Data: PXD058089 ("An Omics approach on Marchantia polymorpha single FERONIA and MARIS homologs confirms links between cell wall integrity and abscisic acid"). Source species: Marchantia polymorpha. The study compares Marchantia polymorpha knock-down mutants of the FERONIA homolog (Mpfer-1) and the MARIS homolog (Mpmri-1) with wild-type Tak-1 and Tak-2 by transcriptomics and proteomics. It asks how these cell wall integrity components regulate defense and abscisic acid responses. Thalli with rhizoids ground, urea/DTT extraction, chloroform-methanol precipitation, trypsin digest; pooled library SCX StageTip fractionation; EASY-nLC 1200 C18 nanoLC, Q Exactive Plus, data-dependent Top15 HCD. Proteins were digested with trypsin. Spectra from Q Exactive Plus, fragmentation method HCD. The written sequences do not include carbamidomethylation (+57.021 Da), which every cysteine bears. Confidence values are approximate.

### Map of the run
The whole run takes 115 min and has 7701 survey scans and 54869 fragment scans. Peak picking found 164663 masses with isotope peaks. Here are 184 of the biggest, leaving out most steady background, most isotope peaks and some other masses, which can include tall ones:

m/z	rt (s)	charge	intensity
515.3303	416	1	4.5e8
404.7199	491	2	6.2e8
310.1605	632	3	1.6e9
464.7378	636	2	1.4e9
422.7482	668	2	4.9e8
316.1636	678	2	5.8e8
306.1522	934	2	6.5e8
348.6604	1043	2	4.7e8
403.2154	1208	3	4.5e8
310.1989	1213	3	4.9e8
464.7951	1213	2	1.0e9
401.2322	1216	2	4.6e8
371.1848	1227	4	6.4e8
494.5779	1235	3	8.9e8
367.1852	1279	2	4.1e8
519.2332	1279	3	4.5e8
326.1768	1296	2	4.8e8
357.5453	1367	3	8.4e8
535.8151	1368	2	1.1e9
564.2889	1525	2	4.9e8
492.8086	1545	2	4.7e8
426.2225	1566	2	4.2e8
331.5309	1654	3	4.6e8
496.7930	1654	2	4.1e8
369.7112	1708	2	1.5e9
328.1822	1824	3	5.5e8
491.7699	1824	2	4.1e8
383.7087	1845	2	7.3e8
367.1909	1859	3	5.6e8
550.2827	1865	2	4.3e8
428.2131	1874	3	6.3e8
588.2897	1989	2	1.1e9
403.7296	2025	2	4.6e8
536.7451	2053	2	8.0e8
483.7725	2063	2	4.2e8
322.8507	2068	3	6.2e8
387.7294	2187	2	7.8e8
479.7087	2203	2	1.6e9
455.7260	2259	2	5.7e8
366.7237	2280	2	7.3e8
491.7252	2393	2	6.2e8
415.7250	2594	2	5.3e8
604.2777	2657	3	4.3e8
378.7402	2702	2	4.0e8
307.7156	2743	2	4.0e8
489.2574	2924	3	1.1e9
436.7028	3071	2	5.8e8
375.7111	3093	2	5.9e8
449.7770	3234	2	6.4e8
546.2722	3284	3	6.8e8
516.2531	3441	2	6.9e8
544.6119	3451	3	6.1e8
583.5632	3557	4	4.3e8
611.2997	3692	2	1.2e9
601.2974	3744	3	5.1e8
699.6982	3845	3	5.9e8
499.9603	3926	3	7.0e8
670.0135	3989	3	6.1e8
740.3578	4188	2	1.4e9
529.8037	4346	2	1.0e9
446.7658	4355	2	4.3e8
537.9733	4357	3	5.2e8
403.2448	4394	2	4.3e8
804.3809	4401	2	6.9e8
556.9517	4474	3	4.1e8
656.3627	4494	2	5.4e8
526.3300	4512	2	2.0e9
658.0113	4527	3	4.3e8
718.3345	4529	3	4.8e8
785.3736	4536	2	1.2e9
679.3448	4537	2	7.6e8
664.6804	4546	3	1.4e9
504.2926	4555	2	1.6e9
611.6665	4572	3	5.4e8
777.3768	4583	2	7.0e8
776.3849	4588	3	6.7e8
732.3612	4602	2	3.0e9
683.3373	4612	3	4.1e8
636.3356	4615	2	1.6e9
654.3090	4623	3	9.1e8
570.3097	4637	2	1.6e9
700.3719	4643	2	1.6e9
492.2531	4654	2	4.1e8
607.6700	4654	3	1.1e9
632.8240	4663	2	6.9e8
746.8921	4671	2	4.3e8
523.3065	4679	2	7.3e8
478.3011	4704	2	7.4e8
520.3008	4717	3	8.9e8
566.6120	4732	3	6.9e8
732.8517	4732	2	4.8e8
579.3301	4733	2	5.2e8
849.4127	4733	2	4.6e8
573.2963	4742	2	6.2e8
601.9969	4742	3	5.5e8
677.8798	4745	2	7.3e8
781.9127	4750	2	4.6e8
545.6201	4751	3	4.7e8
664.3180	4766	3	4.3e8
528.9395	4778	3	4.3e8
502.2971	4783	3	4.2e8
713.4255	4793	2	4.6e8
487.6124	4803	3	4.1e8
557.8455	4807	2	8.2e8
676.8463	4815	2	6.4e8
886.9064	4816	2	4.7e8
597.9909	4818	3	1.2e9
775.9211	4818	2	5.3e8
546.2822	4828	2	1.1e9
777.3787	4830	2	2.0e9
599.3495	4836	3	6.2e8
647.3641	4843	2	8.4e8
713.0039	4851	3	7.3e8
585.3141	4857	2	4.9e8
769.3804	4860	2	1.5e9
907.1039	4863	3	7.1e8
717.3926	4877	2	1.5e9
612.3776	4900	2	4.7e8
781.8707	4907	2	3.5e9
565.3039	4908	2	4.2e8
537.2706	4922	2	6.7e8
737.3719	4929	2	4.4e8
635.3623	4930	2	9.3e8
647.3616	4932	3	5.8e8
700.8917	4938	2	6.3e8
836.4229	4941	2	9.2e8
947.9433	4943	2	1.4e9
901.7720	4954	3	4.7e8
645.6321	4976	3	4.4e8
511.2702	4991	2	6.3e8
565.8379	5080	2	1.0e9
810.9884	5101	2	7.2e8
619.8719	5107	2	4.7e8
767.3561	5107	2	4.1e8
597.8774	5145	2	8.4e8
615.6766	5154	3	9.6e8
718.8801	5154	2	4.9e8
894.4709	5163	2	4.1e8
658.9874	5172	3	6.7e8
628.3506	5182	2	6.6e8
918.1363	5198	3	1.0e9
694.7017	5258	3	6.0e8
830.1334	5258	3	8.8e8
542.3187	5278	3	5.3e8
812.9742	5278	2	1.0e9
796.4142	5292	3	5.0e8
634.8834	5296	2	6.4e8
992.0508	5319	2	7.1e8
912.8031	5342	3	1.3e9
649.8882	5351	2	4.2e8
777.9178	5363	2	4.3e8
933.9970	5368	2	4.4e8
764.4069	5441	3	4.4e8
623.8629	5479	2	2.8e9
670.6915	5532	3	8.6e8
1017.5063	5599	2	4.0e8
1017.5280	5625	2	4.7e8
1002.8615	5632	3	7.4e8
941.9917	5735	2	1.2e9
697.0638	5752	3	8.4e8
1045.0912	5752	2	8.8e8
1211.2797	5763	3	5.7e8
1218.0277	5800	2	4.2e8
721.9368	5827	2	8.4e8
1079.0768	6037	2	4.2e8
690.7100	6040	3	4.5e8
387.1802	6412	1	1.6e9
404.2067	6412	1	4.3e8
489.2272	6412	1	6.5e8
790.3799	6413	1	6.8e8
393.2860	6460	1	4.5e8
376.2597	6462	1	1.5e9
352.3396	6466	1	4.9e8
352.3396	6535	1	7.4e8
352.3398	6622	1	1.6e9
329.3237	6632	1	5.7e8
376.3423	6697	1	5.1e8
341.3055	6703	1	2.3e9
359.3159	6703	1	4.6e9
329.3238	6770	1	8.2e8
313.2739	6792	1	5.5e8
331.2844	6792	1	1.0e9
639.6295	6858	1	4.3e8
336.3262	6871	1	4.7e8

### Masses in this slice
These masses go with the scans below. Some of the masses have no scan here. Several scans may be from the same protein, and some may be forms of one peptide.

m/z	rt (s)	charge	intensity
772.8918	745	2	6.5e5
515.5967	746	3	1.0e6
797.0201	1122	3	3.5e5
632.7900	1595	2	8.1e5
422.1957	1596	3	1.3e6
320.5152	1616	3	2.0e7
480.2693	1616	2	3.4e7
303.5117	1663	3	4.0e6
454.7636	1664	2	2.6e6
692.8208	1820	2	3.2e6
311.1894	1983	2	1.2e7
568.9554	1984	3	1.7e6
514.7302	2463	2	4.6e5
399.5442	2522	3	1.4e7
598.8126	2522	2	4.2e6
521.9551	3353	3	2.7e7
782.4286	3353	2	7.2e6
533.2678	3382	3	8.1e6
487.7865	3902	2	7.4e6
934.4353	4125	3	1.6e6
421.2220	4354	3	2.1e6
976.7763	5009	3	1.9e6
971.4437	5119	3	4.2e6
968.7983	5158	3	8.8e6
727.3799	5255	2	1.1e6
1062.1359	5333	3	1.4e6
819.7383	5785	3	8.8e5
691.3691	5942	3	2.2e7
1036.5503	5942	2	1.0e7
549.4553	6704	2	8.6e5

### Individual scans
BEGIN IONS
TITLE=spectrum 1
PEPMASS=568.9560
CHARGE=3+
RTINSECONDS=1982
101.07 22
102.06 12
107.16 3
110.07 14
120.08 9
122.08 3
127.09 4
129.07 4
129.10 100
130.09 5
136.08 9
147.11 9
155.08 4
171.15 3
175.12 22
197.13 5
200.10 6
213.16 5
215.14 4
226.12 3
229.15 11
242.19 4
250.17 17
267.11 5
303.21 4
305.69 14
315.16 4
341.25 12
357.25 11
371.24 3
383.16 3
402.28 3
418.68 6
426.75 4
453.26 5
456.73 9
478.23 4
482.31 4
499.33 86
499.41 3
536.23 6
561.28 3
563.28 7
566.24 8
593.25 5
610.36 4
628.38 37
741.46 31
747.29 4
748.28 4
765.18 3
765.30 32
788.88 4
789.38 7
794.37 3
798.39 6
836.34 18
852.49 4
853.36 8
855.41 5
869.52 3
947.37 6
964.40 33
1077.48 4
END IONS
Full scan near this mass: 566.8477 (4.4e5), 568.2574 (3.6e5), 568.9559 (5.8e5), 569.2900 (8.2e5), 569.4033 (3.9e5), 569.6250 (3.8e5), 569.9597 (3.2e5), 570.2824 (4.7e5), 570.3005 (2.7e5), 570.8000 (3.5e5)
Annotated peaks: 101.07 Imm-Q; 102.06 Imm-E; 136.08 Imm-Y; 175.12 y1; 197.13 int(PV); 200.10 int(AQ); 250.17 y4^2; 303.21 y2; 305.69 y5-H2O^2; 315.16 b3; 371.24 y6^2; 383.16 b7^2; 402.28 y3; 418.68 b8^2; 426.75 y7-NH3^2; 478.23 b4; 482.31 y4-NH3; 499.33 y4; 563.28 precursor-NH3^3; 593.25 b5; 610.36 y5-H2O; 628.38 y5; 741.46 y6; 747.29 b7-H2O; 765.30 b7; 788.88 y14^2; 789.38 y14^2 M+1; 836.34 b8; 852.49 y7-NH3; 869.52 y7; 947.37 b9-NH3; 964.40 b9; 1077.48 b10
Peptide call: KGEYDGDAQIEPVKR, 99%

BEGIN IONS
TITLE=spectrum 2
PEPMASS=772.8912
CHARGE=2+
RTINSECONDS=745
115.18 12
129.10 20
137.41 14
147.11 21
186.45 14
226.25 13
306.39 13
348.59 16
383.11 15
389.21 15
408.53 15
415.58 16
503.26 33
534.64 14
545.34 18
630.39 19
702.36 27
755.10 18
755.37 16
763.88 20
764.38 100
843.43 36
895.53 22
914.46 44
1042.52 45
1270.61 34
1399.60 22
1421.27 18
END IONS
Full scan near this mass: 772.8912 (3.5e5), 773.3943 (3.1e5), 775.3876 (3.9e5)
Annotated peaks: 129.10 y1-H2O; 147.11 y1; 389.21 y3; 503.26 y5; 702.36 y7; 763.88 precursor-H2O^2; 764.38 precursor-NH3^2; 843.43 b7; 914.46 b8; 1042.52 b9; 1270.61 b12
Peptide call: RSEQQTLAQGGNQK, 90%

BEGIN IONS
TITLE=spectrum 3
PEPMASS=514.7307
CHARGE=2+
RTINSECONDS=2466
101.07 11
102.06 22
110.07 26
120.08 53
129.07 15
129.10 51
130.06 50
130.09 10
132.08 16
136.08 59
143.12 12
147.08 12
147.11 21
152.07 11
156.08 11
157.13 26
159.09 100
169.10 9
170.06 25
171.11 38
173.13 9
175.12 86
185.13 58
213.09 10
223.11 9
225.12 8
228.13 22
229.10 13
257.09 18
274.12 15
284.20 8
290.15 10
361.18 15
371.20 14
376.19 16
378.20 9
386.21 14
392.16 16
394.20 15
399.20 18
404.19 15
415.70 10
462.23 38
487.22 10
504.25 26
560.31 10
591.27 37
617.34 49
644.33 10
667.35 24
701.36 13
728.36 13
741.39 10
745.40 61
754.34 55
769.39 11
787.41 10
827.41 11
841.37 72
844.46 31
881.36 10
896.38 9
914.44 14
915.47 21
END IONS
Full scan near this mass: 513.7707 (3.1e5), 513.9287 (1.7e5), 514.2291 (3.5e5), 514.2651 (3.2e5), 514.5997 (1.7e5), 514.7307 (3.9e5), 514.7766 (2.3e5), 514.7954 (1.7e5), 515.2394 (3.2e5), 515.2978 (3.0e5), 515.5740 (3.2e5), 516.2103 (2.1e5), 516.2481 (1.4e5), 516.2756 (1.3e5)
Annotated peaks: no assignments
Peptide call: not identified

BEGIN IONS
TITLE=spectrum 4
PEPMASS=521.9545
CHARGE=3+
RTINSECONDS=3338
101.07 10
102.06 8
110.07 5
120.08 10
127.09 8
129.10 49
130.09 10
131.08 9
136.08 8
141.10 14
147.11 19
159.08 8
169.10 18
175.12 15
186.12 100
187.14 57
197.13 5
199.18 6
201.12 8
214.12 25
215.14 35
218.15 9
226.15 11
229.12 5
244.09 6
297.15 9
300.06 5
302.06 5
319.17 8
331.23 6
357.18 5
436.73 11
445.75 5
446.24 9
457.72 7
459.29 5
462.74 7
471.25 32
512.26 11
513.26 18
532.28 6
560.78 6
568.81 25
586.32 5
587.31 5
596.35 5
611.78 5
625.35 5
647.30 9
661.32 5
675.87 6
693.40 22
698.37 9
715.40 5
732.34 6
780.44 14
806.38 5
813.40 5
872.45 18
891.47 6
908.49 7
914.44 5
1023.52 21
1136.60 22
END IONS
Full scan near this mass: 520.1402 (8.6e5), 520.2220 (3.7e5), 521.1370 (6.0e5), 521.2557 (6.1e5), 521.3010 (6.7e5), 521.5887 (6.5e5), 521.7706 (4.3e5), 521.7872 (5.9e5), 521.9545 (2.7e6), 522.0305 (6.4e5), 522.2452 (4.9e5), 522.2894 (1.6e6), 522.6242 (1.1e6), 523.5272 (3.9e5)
Annotated peaks: 101.07 Imm-Q; 110.07 Imm-H; 129.10 y1-H2O; 130.09 y1-NH3; 147.11 y1; 186.12 a2; 187.14 int(TI-CO); 197.13 int(TI-H2O); 201.12 y2-NH3; 214.12 b2; 215.14 int(TI); 218.15 y2; 229.12 int(LD); 244.09 int(DQ); 297.15 b3-H2O; 331.23 y3; 357.18 int(LDQ); 445.75 y8-H2O^2; 446.24 y8-NH3^2; 459.29 y4; 512.26 y9^2; 568.81 y10^2; 596.35 y5; 625.35 y11^2; 675.87 y12^2; 693.40 y6; 780.44 y7; 891.47 y8-NH3; 908.49 y8; 1023.52 y9; 1136.60 y10
Peptide call: NVTILDQSPHQLAK, 99%

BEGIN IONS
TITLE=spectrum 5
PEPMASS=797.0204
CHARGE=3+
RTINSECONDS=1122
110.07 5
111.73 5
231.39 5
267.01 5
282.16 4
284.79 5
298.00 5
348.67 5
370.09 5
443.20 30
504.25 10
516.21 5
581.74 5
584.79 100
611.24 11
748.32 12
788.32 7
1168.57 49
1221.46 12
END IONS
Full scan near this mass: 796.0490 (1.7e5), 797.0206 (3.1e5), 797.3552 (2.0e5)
Annotated peaks: no assignments
Peptide call: unassigned

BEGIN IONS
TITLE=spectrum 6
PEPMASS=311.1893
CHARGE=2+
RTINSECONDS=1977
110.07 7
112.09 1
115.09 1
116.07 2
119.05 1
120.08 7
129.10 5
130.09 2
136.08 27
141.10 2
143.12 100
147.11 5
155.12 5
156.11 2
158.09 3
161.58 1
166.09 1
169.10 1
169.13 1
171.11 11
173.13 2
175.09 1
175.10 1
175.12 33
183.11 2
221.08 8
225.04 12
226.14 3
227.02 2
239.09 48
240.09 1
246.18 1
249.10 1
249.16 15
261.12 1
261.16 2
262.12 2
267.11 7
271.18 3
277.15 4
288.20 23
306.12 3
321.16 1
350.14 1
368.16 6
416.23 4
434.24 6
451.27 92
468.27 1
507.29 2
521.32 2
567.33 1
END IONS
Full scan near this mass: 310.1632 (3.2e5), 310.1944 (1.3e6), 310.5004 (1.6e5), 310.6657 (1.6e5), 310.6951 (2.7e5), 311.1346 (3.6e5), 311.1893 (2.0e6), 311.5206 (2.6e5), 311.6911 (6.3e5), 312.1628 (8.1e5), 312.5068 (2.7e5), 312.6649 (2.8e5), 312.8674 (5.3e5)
Annotated peaks: no assignments
Peptide call: unassigned

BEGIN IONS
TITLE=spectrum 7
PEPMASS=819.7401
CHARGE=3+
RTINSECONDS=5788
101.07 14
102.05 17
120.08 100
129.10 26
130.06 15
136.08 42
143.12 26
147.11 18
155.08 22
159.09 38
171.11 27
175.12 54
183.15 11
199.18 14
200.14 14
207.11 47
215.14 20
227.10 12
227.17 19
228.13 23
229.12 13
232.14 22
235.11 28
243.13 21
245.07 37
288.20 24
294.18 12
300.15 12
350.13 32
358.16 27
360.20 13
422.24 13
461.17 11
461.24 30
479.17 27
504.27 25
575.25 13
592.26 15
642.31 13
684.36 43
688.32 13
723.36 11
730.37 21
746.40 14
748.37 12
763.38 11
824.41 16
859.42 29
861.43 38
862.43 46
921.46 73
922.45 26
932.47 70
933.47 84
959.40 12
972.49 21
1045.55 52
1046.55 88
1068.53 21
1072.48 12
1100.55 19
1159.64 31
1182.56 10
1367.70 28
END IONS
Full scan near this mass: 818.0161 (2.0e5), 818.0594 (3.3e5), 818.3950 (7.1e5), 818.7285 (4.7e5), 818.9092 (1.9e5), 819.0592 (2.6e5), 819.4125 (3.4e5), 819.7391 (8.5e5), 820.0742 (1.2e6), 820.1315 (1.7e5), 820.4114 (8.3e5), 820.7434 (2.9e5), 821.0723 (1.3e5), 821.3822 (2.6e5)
Annotated peaks: 101.07 Imm-Q; 102.05 Imm-E; 120.08 Imm-F; 129.10 y1-H2O; 136.08 Imm-Y; 143.12 a2; 147.11 y1; 159.09 Imm-W; 171.11 b2; 294.18 y2; 422.24 y3; 461.24 y8^2; 504.27 y4-NH3; 723.36 y6; 748.37 b6; 763.38 y13^2; 824.41 y7; 921.46 y8; 1068.53 y9
Peptide call: GLIDYWSPETLNFPTDSVQFK, 99%
Another precursor seems to contribute: SFDELLADELSELR/2 at m/z 818.91, with 175.12 y1; 235.11 b2; 288.20 y2; 350.13 b3; 479.17 b4; 592.26 b5; 746.40 y6; 861.43 y7; 932.47 y8; 1045.55 y9

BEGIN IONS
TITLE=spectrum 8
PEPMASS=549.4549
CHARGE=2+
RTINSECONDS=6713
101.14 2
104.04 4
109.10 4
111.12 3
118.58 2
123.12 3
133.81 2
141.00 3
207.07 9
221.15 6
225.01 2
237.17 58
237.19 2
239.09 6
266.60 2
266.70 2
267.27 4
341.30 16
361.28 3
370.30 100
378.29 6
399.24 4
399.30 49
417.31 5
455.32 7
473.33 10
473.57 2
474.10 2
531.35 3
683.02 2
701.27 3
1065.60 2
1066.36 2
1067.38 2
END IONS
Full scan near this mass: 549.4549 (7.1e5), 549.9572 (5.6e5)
Annotated peaks: no assignments
Peptide call: none found

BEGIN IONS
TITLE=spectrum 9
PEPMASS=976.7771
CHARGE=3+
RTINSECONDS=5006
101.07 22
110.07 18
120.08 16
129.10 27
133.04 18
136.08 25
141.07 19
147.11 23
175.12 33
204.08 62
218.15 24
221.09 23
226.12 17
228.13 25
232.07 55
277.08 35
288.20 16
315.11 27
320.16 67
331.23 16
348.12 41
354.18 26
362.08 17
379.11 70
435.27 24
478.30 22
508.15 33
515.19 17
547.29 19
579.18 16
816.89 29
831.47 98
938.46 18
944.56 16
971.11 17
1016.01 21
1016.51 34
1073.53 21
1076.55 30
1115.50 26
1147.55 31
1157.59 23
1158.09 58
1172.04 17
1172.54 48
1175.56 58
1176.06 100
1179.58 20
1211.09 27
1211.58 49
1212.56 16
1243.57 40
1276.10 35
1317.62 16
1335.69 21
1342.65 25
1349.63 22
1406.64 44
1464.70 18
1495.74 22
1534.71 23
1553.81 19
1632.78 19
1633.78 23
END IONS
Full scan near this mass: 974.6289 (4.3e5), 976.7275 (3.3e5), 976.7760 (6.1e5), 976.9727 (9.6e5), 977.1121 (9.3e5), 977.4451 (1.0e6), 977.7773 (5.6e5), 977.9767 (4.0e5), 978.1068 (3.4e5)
Annotated peaks: 101.07 Imm-Q; 110.07 Imm-H; 120.08 Imm-F; 129.10 y1-H2O; 133.04 a1; 136.08 Imm-Y; 147.11 y1; 204.08 a2; 218.15 y2; 232.07 b2; 315.11 b3-CH4SO; 331.23 y3; 348.12 int(AM[Oxidation]E); 354.18 int(PQQ); 379.11 b3; 478.30 y4; 508.15 b4; 515.19 b5-CH4SO; 579.18 b5; 816.89 y14^2; 831.47 y7; 944.56 y8; 971.11 precursor-NH3^3; 1016.01 y18^2; 1016.51 y18^2 M+1; 1073.53 y19^2; 1175.56 y21^2; 1176.06 y21^2 M+1; 1211.09 y22^2; 1211.58 y22^2 M+1; 1335.69 y12; 1495.74 y13; 1632.78 y14; 1633.78 y14 M+1
Peptide call: CAM[Oxidation]EAGFDGVEIHCGNGYLPQQFLAK, 99%

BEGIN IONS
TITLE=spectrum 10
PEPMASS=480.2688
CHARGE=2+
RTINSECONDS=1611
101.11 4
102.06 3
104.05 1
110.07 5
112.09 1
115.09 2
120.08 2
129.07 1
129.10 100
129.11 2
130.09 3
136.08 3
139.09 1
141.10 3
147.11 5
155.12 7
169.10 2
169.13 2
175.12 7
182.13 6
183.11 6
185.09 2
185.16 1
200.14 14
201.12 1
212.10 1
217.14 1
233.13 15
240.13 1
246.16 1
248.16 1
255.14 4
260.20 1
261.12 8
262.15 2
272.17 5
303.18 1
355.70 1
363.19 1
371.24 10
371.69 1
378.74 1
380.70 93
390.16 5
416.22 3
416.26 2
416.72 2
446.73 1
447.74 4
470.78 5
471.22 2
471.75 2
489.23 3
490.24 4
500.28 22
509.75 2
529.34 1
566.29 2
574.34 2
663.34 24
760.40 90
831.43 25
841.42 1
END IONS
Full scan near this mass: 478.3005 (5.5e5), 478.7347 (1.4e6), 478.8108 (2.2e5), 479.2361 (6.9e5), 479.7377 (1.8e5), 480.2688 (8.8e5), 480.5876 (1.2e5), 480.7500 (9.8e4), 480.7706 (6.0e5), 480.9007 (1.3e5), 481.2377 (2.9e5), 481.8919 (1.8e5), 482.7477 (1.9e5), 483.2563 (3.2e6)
Annotated peaks: 101.11 a1; 102.06 Imm-E; 112.09 Imm-R-NH3; 136.08 Imm-Y; 141.10 int(AP-CO); 169.10 int(AP); 175.12 y1; 182.13 b2-H2O; 183.11 b2-NH3; 200.14 b2; 233.13 int(PY-CO); 255.14 y2-NH3; 261.12 int(PY); 272.17 y2; 371.24 y3; 371.69 y6-H2O^2; 380.70 y6^2; 390.16 int(PYE); 471.75 precursor-NH3^2; 489.23 int(PYEV); 500.28 y4; 663.34 y5; 760.40 y6; 831.43 y7
Peptide call: KAPYEVPR, 99%

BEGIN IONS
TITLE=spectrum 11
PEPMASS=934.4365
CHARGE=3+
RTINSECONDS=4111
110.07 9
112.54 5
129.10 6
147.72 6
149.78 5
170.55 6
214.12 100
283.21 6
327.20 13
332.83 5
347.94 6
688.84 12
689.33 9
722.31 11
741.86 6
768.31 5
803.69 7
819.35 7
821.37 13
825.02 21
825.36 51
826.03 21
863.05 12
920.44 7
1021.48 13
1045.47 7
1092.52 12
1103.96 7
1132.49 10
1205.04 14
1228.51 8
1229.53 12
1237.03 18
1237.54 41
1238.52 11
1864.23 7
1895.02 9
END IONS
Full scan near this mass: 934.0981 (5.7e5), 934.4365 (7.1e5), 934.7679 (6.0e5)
Annotated peaks: no assignments
Peptide call: no confident match

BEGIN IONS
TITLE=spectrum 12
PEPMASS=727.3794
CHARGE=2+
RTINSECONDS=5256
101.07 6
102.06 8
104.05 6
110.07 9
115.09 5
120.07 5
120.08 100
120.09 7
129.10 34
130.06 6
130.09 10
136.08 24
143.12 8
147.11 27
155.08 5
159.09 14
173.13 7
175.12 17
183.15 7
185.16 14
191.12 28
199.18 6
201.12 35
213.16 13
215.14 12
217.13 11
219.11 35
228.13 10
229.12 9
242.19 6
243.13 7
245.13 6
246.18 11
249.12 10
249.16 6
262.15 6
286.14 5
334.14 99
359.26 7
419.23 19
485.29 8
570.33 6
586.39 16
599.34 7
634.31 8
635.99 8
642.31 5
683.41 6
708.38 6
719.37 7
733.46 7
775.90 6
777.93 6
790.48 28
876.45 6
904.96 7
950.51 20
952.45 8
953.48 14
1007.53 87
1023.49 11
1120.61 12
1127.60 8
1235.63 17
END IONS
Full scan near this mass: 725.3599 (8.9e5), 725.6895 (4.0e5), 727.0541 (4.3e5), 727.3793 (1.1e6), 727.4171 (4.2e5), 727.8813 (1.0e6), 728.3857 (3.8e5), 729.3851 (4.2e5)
Annotated peaks: 120.08 Imm-F; 129.10 y1-H2O; 130.09 y1-NH3; 147.11 y1; 185.16 int(LV-CO); 191.12 a2; 201.12 int(DI-CO); 213.16 int(LV); 219.11 b2; 228.13 int(GGL); 229.12 int(DI); 246.18 y2; 286.14 int(DIG); 334.14 b3; 359.26 y3; 586.39 y6; 733.46 y7; 790.48 y8; 950.51 y9; 1007.53 y10; 1120.61 y11; 1235.63 y12
Peptide call: FADIGCGFGGLLVK, 99%

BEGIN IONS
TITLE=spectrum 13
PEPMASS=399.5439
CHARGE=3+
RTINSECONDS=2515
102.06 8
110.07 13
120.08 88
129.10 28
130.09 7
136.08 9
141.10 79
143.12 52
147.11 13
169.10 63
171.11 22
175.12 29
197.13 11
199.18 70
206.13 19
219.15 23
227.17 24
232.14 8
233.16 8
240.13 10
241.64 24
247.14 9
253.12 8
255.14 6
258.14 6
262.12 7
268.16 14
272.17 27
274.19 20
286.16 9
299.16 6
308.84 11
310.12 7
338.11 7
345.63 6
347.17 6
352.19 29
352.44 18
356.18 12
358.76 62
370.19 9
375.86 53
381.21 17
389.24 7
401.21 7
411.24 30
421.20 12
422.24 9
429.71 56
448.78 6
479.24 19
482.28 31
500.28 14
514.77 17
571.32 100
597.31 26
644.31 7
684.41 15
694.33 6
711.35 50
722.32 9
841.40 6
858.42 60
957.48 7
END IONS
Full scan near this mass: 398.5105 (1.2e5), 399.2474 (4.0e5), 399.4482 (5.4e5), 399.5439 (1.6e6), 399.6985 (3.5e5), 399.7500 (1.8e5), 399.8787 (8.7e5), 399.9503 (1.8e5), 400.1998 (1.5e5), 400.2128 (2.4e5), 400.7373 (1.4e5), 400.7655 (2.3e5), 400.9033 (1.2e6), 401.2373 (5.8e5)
Annotated peaks: 110.07 Imm-H; 120.08 Imm-F; 141.10 a2; 143.12 int(AV-CO); 169.10 b2; 171.11 int(AV); 175.12 y1; 206.13 y3^2; 219.15 int(VF-CO); 240.13 b3; 241.64 y4^2; 247.14 int(VF); 262.12 int(FN); 268.16 int(PAV); 274.19 y2; 299.16 y5^2; 356.18 y6^2; 375.86 y10^3; 411.24 y3; 421.20 y7-NH3^2; 429.71 y7^2; 479.24 y8^2; 482.28 y4; 514.77 y9^2; 597.31 y5; 644.31 int(PAVFND); 694.33 y6-NH3; 711.35 y6; 841.40 y7-NH3; 858.42 y7; 957.48 y8
Peptide call: APAVFNDAHVR, 99%

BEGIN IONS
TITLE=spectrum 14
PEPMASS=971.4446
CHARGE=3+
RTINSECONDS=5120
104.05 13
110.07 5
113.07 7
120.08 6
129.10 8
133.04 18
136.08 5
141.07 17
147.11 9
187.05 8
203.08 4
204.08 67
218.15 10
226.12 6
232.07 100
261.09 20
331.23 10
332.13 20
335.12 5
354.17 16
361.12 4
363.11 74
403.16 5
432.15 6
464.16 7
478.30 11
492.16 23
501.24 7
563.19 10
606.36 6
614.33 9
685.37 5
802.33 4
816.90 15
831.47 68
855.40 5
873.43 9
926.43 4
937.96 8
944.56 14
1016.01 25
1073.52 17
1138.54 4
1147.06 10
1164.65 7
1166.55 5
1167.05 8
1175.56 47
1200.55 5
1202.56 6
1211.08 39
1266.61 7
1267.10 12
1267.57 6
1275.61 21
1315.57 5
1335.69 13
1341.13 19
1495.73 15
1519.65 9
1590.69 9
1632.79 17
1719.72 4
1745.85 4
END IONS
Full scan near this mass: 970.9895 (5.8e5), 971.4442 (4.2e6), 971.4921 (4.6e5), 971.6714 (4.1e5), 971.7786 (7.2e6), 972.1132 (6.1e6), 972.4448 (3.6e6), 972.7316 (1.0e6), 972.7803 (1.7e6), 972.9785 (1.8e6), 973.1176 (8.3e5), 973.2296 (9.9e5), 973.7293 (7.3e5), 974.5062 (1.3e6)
Compared with scan 9, the neutral mass is about 16.00 Da lighter. The peaks in common include scan 9's y12, y13, y14, y14^2, y18^2, y19^2, y21^2 and y22^2. Shifted by that mass: scan 9's b3 to 363.11, b4 to 492.16, b5 to 563.19.
Annotated peaks: 104.05 Imm-M; 110.07 Imm-H; 120.08 Imm-F; 129.10 y1-H2O; 133.04 a1; 136.08 Imm-Y; 147.11 y1; 203.08 int(AM); 204.08 a2; 218.15 y2; 226.12 int(PQ); 232.07 b2; 261.09 int(ME); 331.23 y3; 332.13 int(AME); 335.12 a3; 354.17 int(PQQ); 363.11 b3; 403.16 int(AMEA); 464.16 a4; 478.30 y4; 492.16 b4; 501.24 int(PQQF); 563.19 b5; 606.36 y5; 614.33 int(PQQFL); 685.37 int(PQQFLA); 816.90 y14^2; 831.47 y7; 873.43 y15^2; 937.96 y16^2; 944.56 y8; 1016.01 y18^2; 1073.52 y19^2; 1138.54 y20-NH3^2; 1147.06 y20^2; 1164.65 y10; 1166.55 y21-H2O^2; 1167.05 y21-NH3^2; 1175.56 y21^2; 1202.56 y22-NH3^2; 1211.08 y22^2; 1266.61 y23-H2O^2; 1267.10 y23-NH3^2; 1275.61 y23^2; 1335.69 y12; 1341.13 y24^2; 1495.73 y13; 1632.79 y14
Peptide call: CAMEAGFDGVEIHCGNGYLPQQFLAK, 99%

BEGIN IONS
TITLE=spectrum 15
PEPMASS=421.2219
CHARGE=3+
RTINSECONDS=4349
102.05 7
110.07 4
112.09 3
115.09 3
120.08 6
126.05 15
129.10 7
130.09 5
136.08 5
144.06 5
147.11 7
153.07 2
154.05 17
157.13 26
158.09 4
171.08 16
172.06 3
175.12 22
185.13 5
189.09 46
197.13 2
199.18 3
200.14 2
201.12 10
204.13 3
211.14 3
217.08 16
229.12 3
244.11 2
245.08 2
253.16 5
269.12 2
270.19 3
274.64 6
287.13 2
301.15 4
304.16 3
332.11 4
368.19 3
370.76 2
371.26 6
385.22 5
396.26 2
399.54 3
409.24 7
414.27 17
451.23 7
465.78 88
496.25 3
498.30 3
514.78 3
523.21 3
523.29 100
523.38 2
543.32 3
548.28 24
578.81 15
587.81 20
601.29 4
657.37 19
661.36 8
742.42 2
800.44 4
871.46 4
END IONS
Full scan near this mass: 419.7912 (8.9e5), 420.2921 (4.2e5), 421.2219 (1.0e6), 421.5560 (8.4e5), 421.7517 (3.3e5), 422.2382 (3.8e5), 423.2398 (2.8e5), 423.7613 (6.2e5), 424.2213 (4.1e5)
Annotated peaks: 102.05 Imm-E; 112.09 Imm-R-NH3; 120.08 Imm-F; 158.09 y1-NH3; 175.12 y1; 189.09 a2; 201.12 int(DL-CO); 211.14 int(LP); 217.08 b2; 229.12 int(DL); 245.08 int(ED); 270.19 int(LR); 274.64 y4^2; 287.13 y2-NH3; 301.15 b5^2; 304.16 y2; 332.11 b3; 385.22 int(DLR); 409.24 y6^2; 451.23 y3; 465.78 y7^2; 498.30 int(DLRL); 514.78 y8-NH3^2; 523.29 y8^2; 548.28 y4; 578.81 y9-H2O^2; 587.81 y9^2; 601.29 b5; 661.36 y5; 800.44 y6-NH3
Peptide call: SEDLRLPFER, 99%

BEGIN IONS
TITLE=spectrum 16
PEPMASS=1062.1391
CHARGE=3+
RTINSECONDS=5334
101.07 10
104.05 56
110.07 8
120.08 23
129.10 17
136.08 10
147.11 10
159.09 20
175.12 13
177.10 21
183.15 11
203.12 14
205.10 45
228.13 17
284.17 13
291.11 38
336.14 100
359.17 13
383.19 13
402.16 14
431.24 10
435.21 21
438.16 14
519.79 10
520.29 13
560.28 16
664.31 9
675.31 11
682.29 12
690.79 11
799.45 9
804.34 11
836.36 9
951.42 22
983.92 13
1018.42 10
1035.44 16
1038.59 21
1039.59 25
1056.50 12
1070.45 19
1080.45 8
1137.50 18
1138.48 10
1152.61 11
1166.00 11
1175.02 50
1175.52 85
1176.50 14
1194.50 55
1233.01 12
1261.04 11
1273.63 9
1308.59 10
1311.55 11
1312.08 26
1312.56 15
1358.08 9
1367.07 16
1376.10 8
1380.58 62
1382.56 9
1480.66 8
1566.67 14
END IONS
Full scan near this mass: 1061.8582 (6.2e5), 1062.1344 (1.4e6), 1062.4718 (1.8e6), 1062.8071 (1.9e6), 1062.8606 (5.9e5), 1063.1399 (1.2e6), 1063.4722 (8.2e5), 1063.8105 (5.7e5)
Annotated peaks: 101.07 Imm-Q; 104.05 Imm-M; 110.07 Imm-H; 120.08 Imm-F; 129.10 y1-H2O; 147.11 y1; 159.09 Imm-W; 177.10 a2; 205.10 b2; 228.13 int(VQ); 284.17 y2; 336.14 b3; 359.17 int(MVQ); 383.19 int(GDPL); 402.16 int(QTGD); 431.24 y3; 435.21 b4; 560.28 y4; 664.31 b6; 675.31 y5; 682.29 y11-NH3^2; 690.79 y11^2; 804.34 y6; 836.36 b8; 951.42 y7; 983.92 y18^2; 1080.45 y8; 1137.50 y9; 1166.00 y22-H2O^2; 1175.02 y22^2; 1175.52 y22^2 M+1; 1176.50 y10-H2O; 1194.50 y10; 1261.04 y24^2; 1311.55 y25^2; 1367.07 y26-NH3^2; 1380.58 y11; 1566.67 y13
Peptide call: GFMVQTGDPLGDGTGGQSVWGGEFEDEFHK, 99%

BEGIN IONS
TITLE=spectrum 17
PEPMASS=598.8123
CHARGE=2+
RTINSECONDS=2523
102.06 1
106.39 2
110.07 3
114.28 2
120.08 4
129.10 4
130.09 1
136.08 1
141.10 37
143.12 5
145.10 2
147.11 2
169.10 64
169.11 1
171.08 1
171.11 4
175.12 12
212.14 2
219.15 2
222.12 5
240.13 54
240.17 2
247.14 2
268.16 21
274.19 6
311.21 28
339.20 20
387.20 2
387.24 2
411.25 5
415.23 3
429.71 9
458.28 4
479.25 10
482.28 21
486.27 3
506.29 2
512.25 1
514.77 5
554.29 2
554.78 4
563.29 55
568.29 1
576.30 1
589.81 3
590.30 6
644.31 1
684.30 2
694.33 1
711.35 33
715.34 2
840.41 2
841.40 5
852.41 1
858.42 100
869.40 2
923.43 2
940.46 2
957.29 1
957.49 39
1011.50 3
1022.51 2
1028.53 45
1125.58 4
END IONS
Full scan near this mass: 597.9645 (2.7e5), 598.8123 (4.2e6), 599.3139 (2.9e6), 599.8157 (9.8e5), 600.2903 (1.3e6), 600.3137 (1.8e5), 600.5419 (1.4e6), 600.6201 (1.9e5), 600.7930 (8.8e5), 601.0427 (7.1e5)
Same neutral mass as scan 13, in a different charge state and at about the same time. The peaks in common include that scan's y3, y4, y6, y7, y7^2, y8, y8^2 and y9^2.
Annotated peaks: 110.07 Imm-H; 120.08 Imm-F; 141.10 a2; 143.12 int(AV-CO); 169.10 b2; 171.11 int(AV); 175.12 y1; 212.14 a3; 219.15 int(VF-CO); 222.12 b3-H2O; 240.13 b3; 247.14 int(VF); 268.16 int(PAV); 274.19 y2; 311.21 a4; 339.20 b4; 411.25 y3; 415.23 int(PAVF); 429.71 y7^2; 458.28 a5; 479.25 y8^2; 482.28 y4; 486.27 b5; 514.77 y9^2; 554.29 y10-H2O^2; 554.78 y10-NH3^2; 563.29 y10^2; 589.81 precursor-H2O^2; 590.30 precursor-NH3^2; 644.31 int(PAVFND); 694.33 y6-NH3; 711.35 y6; 715.34 b7; 840.41 y7-H2O; 841.40 y7-NH3; 858.42 y7; 923.43 b9; 940.46 y8-NH3; 957.49 y8; 1011.50 y9-NH3; 1022.51 b10; 1028.53 y9; 1125.58 y10
Peptide call: APAVFNDAHVR, 99%

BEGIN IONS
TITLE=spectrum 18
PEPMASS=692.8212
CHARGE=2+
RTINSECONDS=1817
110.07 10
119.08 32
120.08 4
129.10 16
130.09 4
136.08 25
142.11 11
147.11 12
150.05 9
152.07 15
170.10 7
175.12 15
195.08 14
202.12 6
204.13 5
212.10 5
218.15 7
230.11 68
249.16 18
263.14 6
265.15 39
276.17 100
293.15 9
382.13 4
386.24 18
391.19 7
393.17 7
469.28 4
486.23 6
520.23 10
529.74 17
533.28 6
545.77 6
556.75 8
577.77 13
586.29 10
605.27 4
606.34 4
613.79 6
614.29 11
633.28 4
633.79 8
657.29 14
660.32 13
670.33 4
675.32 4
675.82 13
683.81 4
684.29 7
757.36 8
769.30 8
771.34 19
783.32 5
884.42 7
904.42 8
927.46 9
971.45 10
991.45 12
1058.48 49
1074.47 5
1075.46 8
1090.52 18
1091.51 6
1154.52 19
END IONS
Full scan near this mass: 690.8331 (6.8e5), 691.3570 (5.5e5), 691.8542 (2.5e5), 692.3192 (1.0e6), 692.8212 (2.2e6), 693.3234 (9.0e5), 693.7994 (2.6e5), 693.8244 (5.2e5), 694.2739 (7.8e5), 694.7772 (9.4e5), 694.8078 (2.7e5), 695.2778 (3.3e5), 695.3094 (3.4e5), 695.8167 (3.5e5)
Annotated peaks: no assignments
Peptide call: unassigned

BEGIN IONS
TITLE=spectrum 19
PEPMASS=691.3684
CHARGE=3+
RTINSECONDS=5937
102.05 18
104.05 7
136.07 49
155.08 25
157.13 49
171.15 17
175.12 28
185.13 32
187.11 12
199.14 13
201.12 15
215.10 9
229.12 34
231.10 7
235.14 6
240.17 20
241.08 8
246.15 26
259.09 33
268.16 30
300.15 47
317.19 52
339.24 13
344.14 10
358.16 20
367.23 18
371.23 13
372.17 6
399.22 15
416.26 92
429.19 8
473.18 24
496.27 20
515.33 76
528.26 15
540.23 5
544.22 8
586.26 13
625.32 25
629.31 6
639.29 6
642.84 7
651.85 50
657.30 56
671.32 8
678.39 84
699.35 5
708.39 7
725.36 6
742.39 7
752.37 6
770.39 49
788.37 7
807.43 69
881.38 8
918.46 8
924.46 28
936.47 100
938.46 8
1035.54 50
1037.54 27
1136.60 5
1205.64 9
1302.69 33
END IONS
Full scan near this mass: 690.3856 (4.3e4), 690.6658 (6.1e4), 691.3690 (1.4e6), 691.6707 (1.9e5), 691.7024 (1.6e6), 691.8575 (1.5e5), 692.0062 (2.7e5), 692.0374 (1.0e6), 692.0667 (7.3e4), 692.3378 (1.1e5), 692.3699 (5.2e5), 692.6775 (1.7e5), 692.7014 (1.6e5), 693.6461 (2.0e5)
Annotated peaks: 102.05 Imm-E; 136.07 Imm-Y; 155.08 int(PG); 157.13 a2; 171.15 int(VV-CO); 175.12 y1; 185.13 b2; 187.11 int(DV-CO); 199.14 int(VV); 201.12 int(LD-CO); 215.10 int(DV); 229.12 int(LD); 231.10 int(EE-CO); 241.08 int(EE-H2O); 246.15 y2; 259.09 int(EE); 268.16 int(IPG); 300.15 b3; 317.19 y3; 344.14 int(DVE); 358.16 int(VEE); 367.23 int(PGIV); 371.23 a4; 372.17 int(EEI); 399.22 b4; 416.26 y4; 473.18 int(DVEE); 496.27 int(PGIVE); 515.33 y5; 528.26 b5; 625.32 int(PGIVEE); 629.31 a6; 639.29 b6-H2O; 642.84 y12-H2O^2; 651.85 y12^2; 657.30 b6; 678.39 y6; 708.39 y13^2; 742.39 a7; 752.37 b7-H2O; 770.39 b7; 807.43 y7; 918.46 y8-H2O; 924.46 b9; 936.47 y8; 1035.54 y9; 1037.54 b10; 1205.64 y11; 1302.69 y12
Peptide call: ALDVEEIPGIVEEYVVAAR, 99%

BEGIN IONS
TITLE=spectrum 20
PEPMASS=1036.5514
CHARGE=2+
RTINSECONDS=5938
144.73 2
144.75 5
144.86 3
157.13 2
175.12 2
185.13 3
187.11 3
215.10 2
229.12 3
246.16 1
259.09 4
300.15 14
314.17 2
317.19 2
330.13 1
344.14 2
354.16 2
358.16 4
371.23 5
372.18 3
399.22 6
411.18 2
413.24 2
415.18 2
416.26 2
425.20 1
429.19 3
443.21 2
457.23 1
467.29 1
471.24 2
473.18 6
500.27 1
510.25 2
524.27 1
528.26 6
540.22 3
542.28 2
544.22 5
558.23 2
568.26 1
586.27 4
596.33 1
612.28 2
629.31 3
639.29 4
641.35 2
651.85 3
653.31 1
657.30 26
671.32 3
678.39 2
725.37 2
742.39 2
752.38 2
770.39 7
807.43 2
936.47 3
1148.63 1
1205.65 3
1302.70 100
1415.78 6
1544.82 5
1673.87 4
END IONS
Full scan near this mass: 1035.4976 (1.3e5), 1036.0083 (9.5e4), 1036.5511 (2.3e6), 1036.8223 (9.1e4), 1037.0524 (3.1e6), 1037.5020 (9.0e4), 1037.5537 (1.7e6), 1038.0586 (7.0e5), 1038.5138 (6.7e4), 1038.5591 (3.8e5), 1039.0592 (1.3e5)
The same neutral mass as scan 19, at another charge and at about the same time. The peaks in common include that scan's y3, y4, y6, y7, y8, y11, y12 and y12^2.
Annotated peaks: 157.13 a2; 175.12 y1; 185.13 b2; 187.11 int(DV-CO); 215.10 int(DV); 229.12 int(LD); 246.16 y2; 259.09 int(EE); 300.15 b3; 317.19 y3; 344.14 int(DVE); 354.16 int(EEI-H2O); 358.16 int(VEE); 371.23 a4; 372.18 int(EEI); 399.22 b4; 416.26 y4; 457.23 int(LDVE); 471.24 int(VEEI); 473.18 int(DVEE); 500.27 a5; 510.25 b5-H2O; 528.26 b5; 629.31 a6; 639.29 b6-H2O; 651.85 y12^2; 657.30 b6; 678.39 y6; 742.39 a7; 752.38 b7-H2O; 770.39 b7; 807.43 y7; 936.47 y8; 1148.63 y10; 1205.65 y11; 1302.70 y12; 1415.78 y13; 1544.82 y14; 1673.87 y15
Peptide call: ALDVEEIPGIVEEYVVAAR, 99%

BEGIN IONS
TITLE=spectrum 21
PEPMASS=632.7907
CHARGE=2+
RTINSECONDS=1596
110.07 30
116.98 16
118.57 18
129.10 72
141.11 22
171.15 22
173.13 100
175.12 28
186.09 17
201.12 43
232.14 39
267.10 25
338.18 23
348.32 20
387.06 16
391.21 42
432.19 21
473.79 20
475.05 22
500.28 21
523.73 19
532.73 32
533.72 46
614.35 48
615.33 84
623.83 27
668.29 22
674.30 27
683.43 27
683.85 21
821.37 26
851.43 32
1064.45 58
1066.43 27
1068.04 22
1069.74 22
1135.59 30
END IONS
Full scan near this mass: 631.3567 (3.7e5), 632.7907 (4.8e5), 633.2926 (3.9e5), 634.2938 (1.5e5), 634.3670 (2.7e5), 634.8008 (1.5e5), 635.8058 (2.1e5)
Annotated peaks: 110.07 Imm-H; 173.13 a2; 175.12 y1; 201.12 b2; 523.73 y8-H2O^2; 532.73 y8^2; 674.30 y5; 821.37 y6; 1064.45 y8
Peptide call: TVENFTTHCR, 90%

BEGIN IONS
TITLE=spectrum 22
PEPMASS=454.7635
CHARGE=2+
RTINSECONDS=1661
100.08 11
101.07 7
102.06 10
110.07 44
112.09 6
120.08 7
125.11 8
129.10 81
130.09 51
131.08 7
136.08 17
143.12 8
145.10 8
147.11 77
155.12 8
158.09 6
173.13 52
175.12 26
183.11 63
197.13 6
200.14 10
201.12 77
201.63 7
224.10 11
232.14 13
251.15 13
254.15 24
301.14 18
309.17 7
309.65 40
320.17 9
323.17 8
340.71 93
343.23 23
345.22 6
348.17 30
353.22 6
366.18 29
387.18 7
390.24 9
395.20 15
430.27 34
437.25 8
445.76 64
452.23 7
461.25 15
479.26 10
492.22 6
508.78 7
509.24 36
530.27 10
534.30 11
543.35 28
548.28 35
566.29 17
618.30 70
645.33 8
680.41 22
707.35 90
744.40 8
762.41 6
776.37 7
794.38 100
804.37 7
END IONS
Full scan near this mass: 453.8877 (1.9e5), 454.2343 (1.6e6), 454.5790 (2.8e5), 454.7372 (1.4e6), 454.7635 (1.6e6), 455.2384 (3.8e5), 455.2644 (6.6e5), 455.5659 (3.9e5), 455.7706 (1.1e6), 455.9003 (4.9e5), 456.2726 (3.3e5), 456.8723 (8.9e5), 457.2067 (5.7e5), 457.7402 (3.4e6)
Annotated peaks: 102.06 a1; 110.07 Imm-H; 129.10 y1-H2O; 130.09 y1-NH3; 147.11 y1; 197.13 int(PV); 201.12 a2; 251.15 int(HL); 323.17 b6-H2O^2; 340.71 y6^2; 343.23 y3; 348.17 b3-H2O; 366.18 b3; 390.24 y7^2; 430.27 y4; 437.25 int(VHLS); 445.76 precursor-H2O^2; 461.25 b4-H2O; 479.26 b4; 543.35 y5; 548.28 b5-H2O; 566.29 b5; 645.33 b6-H2O; 680.41 y6; 744.40 b7-H2O
Peptide call: EVHLSPVK, 99%

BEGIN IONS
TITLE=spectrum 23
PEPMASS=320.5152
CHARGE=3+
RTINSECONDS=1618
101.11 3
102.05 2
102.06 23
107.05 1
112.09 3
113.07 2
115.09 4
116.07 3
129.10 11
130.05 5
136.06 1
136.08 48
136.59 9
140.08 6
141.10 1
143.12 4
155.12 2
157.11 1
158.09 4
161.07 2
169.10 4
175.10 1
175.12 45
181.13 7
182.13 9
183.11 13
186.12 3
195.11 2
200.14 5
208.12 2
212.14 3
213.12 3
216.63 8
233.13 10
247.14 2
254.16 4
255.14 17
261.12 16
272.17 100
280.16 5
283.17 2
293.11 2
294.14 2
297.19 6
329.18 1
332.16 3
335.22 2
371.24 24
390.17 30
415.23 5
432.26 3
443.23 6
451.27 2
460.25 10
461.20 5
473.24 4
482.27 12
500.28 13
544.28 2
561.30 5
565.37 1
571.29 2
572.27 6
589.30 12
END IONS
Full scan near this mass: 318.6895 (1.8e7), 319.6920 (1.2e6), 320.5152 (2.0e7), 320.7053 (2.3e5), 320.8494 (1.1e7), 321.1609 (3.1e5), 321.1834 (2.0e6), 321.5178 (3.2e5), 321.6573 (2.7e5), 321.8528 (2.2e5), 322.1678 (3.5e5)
The same neutral mass as scan 10, at another charge and at about the same time. Recurring here: scan 10's b2, y1, y2, y3 and y4.
Annotated peaks: 101.11 a1; 102.06 Imm-E; 112.09 Imm-R-NH3; 136.08 Imm-Y; 136.59 y2^2; 141.10 int(AP-CO); 157.11 y1-H2O; 158.09 y1-NH3; 169.10 int(AP); 175.12 y1; 182.13 b2-H2O; 183.11 b2-NH3; 186.12 y3^2; 200.14 b2; 233.13 int(PY-CO); 254.16 y2-H2O; 255.14 y2-NH3; 261.12 int(PY); 272.17 y2; 280.16 b3-NH3; 293.11 int(YE); 297.19 b3; 332.16 int(APY); 371.24 y3; 390.17 int(PYE); 432.26 a4; 443.23 b4-NH3; 460.25 b4; 461.20 int(APYE); 482.27 y4-H2O; 500.28 y4; 561.30 a5; 571.29 b5-H2O; 572.27 b5-NH3; 589.30 b5
Peptide call: KAPYEVPR, 99%

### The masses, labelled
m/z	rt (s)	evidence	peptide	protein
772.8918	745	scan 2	RSEQQTLAQGGNQK	tRNA (guanine-N(7)-)-methyltransferase (A0A176VS63)
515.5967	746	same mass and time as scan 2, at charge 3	RSEQQTLAQGGNQK	tRNA (guanine-N(7)-)-methyltransferase (A0A176VS63)
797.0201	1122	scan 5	unlabelled	-
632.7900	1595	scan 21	TVENFTTHCR	peptidylprolyl isomerase (A0A176VY03)
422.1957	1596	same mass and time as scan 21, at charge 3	TVENFTTHCR	peptidylprolyl isomerase (A0A176VY03)
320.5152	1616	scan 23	KAPYEVPR	NADH:flavin oxidoreductase/NADH oxidase N-terminal domain-containing protein (A0AAF6BGP0)
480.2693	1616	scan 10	KAPYEVPR	NADH:flavin oxidoreductase/NADH oxidase N-terminal domain-containing protein (A0AAF6BGP0)
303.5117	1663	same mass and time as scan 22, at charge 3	EVHLSPVK	peptidylprolyl isomerase (A0A176VY03)
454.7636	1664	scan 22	EVHLSPVK	peptidylprolyl isomerase (A0A176VY03)
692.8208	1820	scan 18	unlabelled	-
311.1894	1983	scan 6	unlabelled	-
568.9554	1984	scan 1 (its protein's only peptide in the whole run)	KGEYDGDAQIEPVKR	RRM domain-containing protein (A0A176VK52) (rests on one peptide)
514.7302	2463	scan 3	unlabelled	-
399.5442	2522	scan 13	APAVFNDAHVR	NADH:flavin oxidoreductase/NADH oxidase N-terminal domain-containing protein (A0AAF6BGP0)
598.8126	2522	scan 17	APAVFNDAHVR	NADH:flavin oxidoreductase/NADH oxidase N-terminal domain-containing protein (A0AAF6BGP0)
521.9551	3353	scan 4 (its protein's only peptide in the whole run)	NVTILDQSPHQLAK	MPBQ/MBSQ family SAM-binding methyltransferase profile domain-containing protein (A0A176WL72) (rests on one peptide)
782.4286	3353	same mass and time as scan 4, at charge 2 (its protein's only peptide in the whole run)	NVTILDQSPHQLAK	MPBQ/MBSQ family SAM-binding methyltransferase profile domain-containing protein (A0A176WL72) (rests on one peptide)
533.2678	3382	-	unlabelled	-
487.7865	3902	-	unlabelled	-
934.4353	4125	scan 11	unlabelled	-
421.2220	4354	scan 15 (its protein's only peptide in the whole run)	SEDLRLPFER	RRM domain-containing protein (A0A176VSC9) (rests on one peptide)
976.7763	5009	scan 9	CAM[Oxidation]EAGFDGVEIHCGNGYLPQQFLAK	NADH:flavin oxidoreductase/NADH oxidase N-terminal domain-containing protein (A0AAF6BGP0)
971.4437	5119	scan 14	CAMEAGFDGVEIHCGNGYLPQQFLAK	NADH:flavin oxidoreductase/NADH oxidase N-terminal domain-containing protein (A0AAF6BGP0)
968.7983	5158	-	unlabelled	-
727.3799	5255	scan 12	FADIGCGFGGLLVK	tRNA (guanine-N(7)-)-methyltransferase (A0A176VS63)
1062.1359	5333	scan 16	GFMVQTGDPLGDGTGGQSVWGGEFEDEFHK	peptidylprolyl isomerase (A0A176VY03)
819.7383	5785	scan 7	GLIDYWSPETLNFPTDSVQFK	peptidylprolyl isomerase (A0A176VY03)
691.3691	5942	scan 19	ALDVEEIPGIVEEYVVAAR	NADH:flavin oxidoreductase/NADH oxidase N-terminal domain-containing protein (A0AAF6BGP0)
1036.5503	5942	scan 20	ALDVEEIPGIVEEYVVAAR	NADH:flavin oxidoreductase/NADH oxidase N-terminal domain-containing protein (A0AAF6BGP0)
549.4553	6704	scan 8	unlabelled	-

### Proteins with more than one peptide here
- Scans 2 and 12: 2 peptides of tRNA (guanine-N(7)-)-methyltransferase (AXG93_2253s1190, A0A176VS63). These scans cover residues 14-27 and 112-125 of its 295 residues.
- Scans 7, 16, 21 and 22: 4 peptides of peptidylprolyl isomerase (AXG93_2210s1150, A0A176VY03). These scans cover residues 176-183, 201-221, 469-478 and 493-522 of its 601 residues.
- Scans 9, 10, 13, 14, 17, 19, 20 and 23: 4 peptides of NADH:flavin oxidoreductase/NADH oxidase N-terminal domain-containing protein (Mp_5g09670, A0AAF6BGP0). These scans cover residues 73-83 and 140-192 of its 386 residues.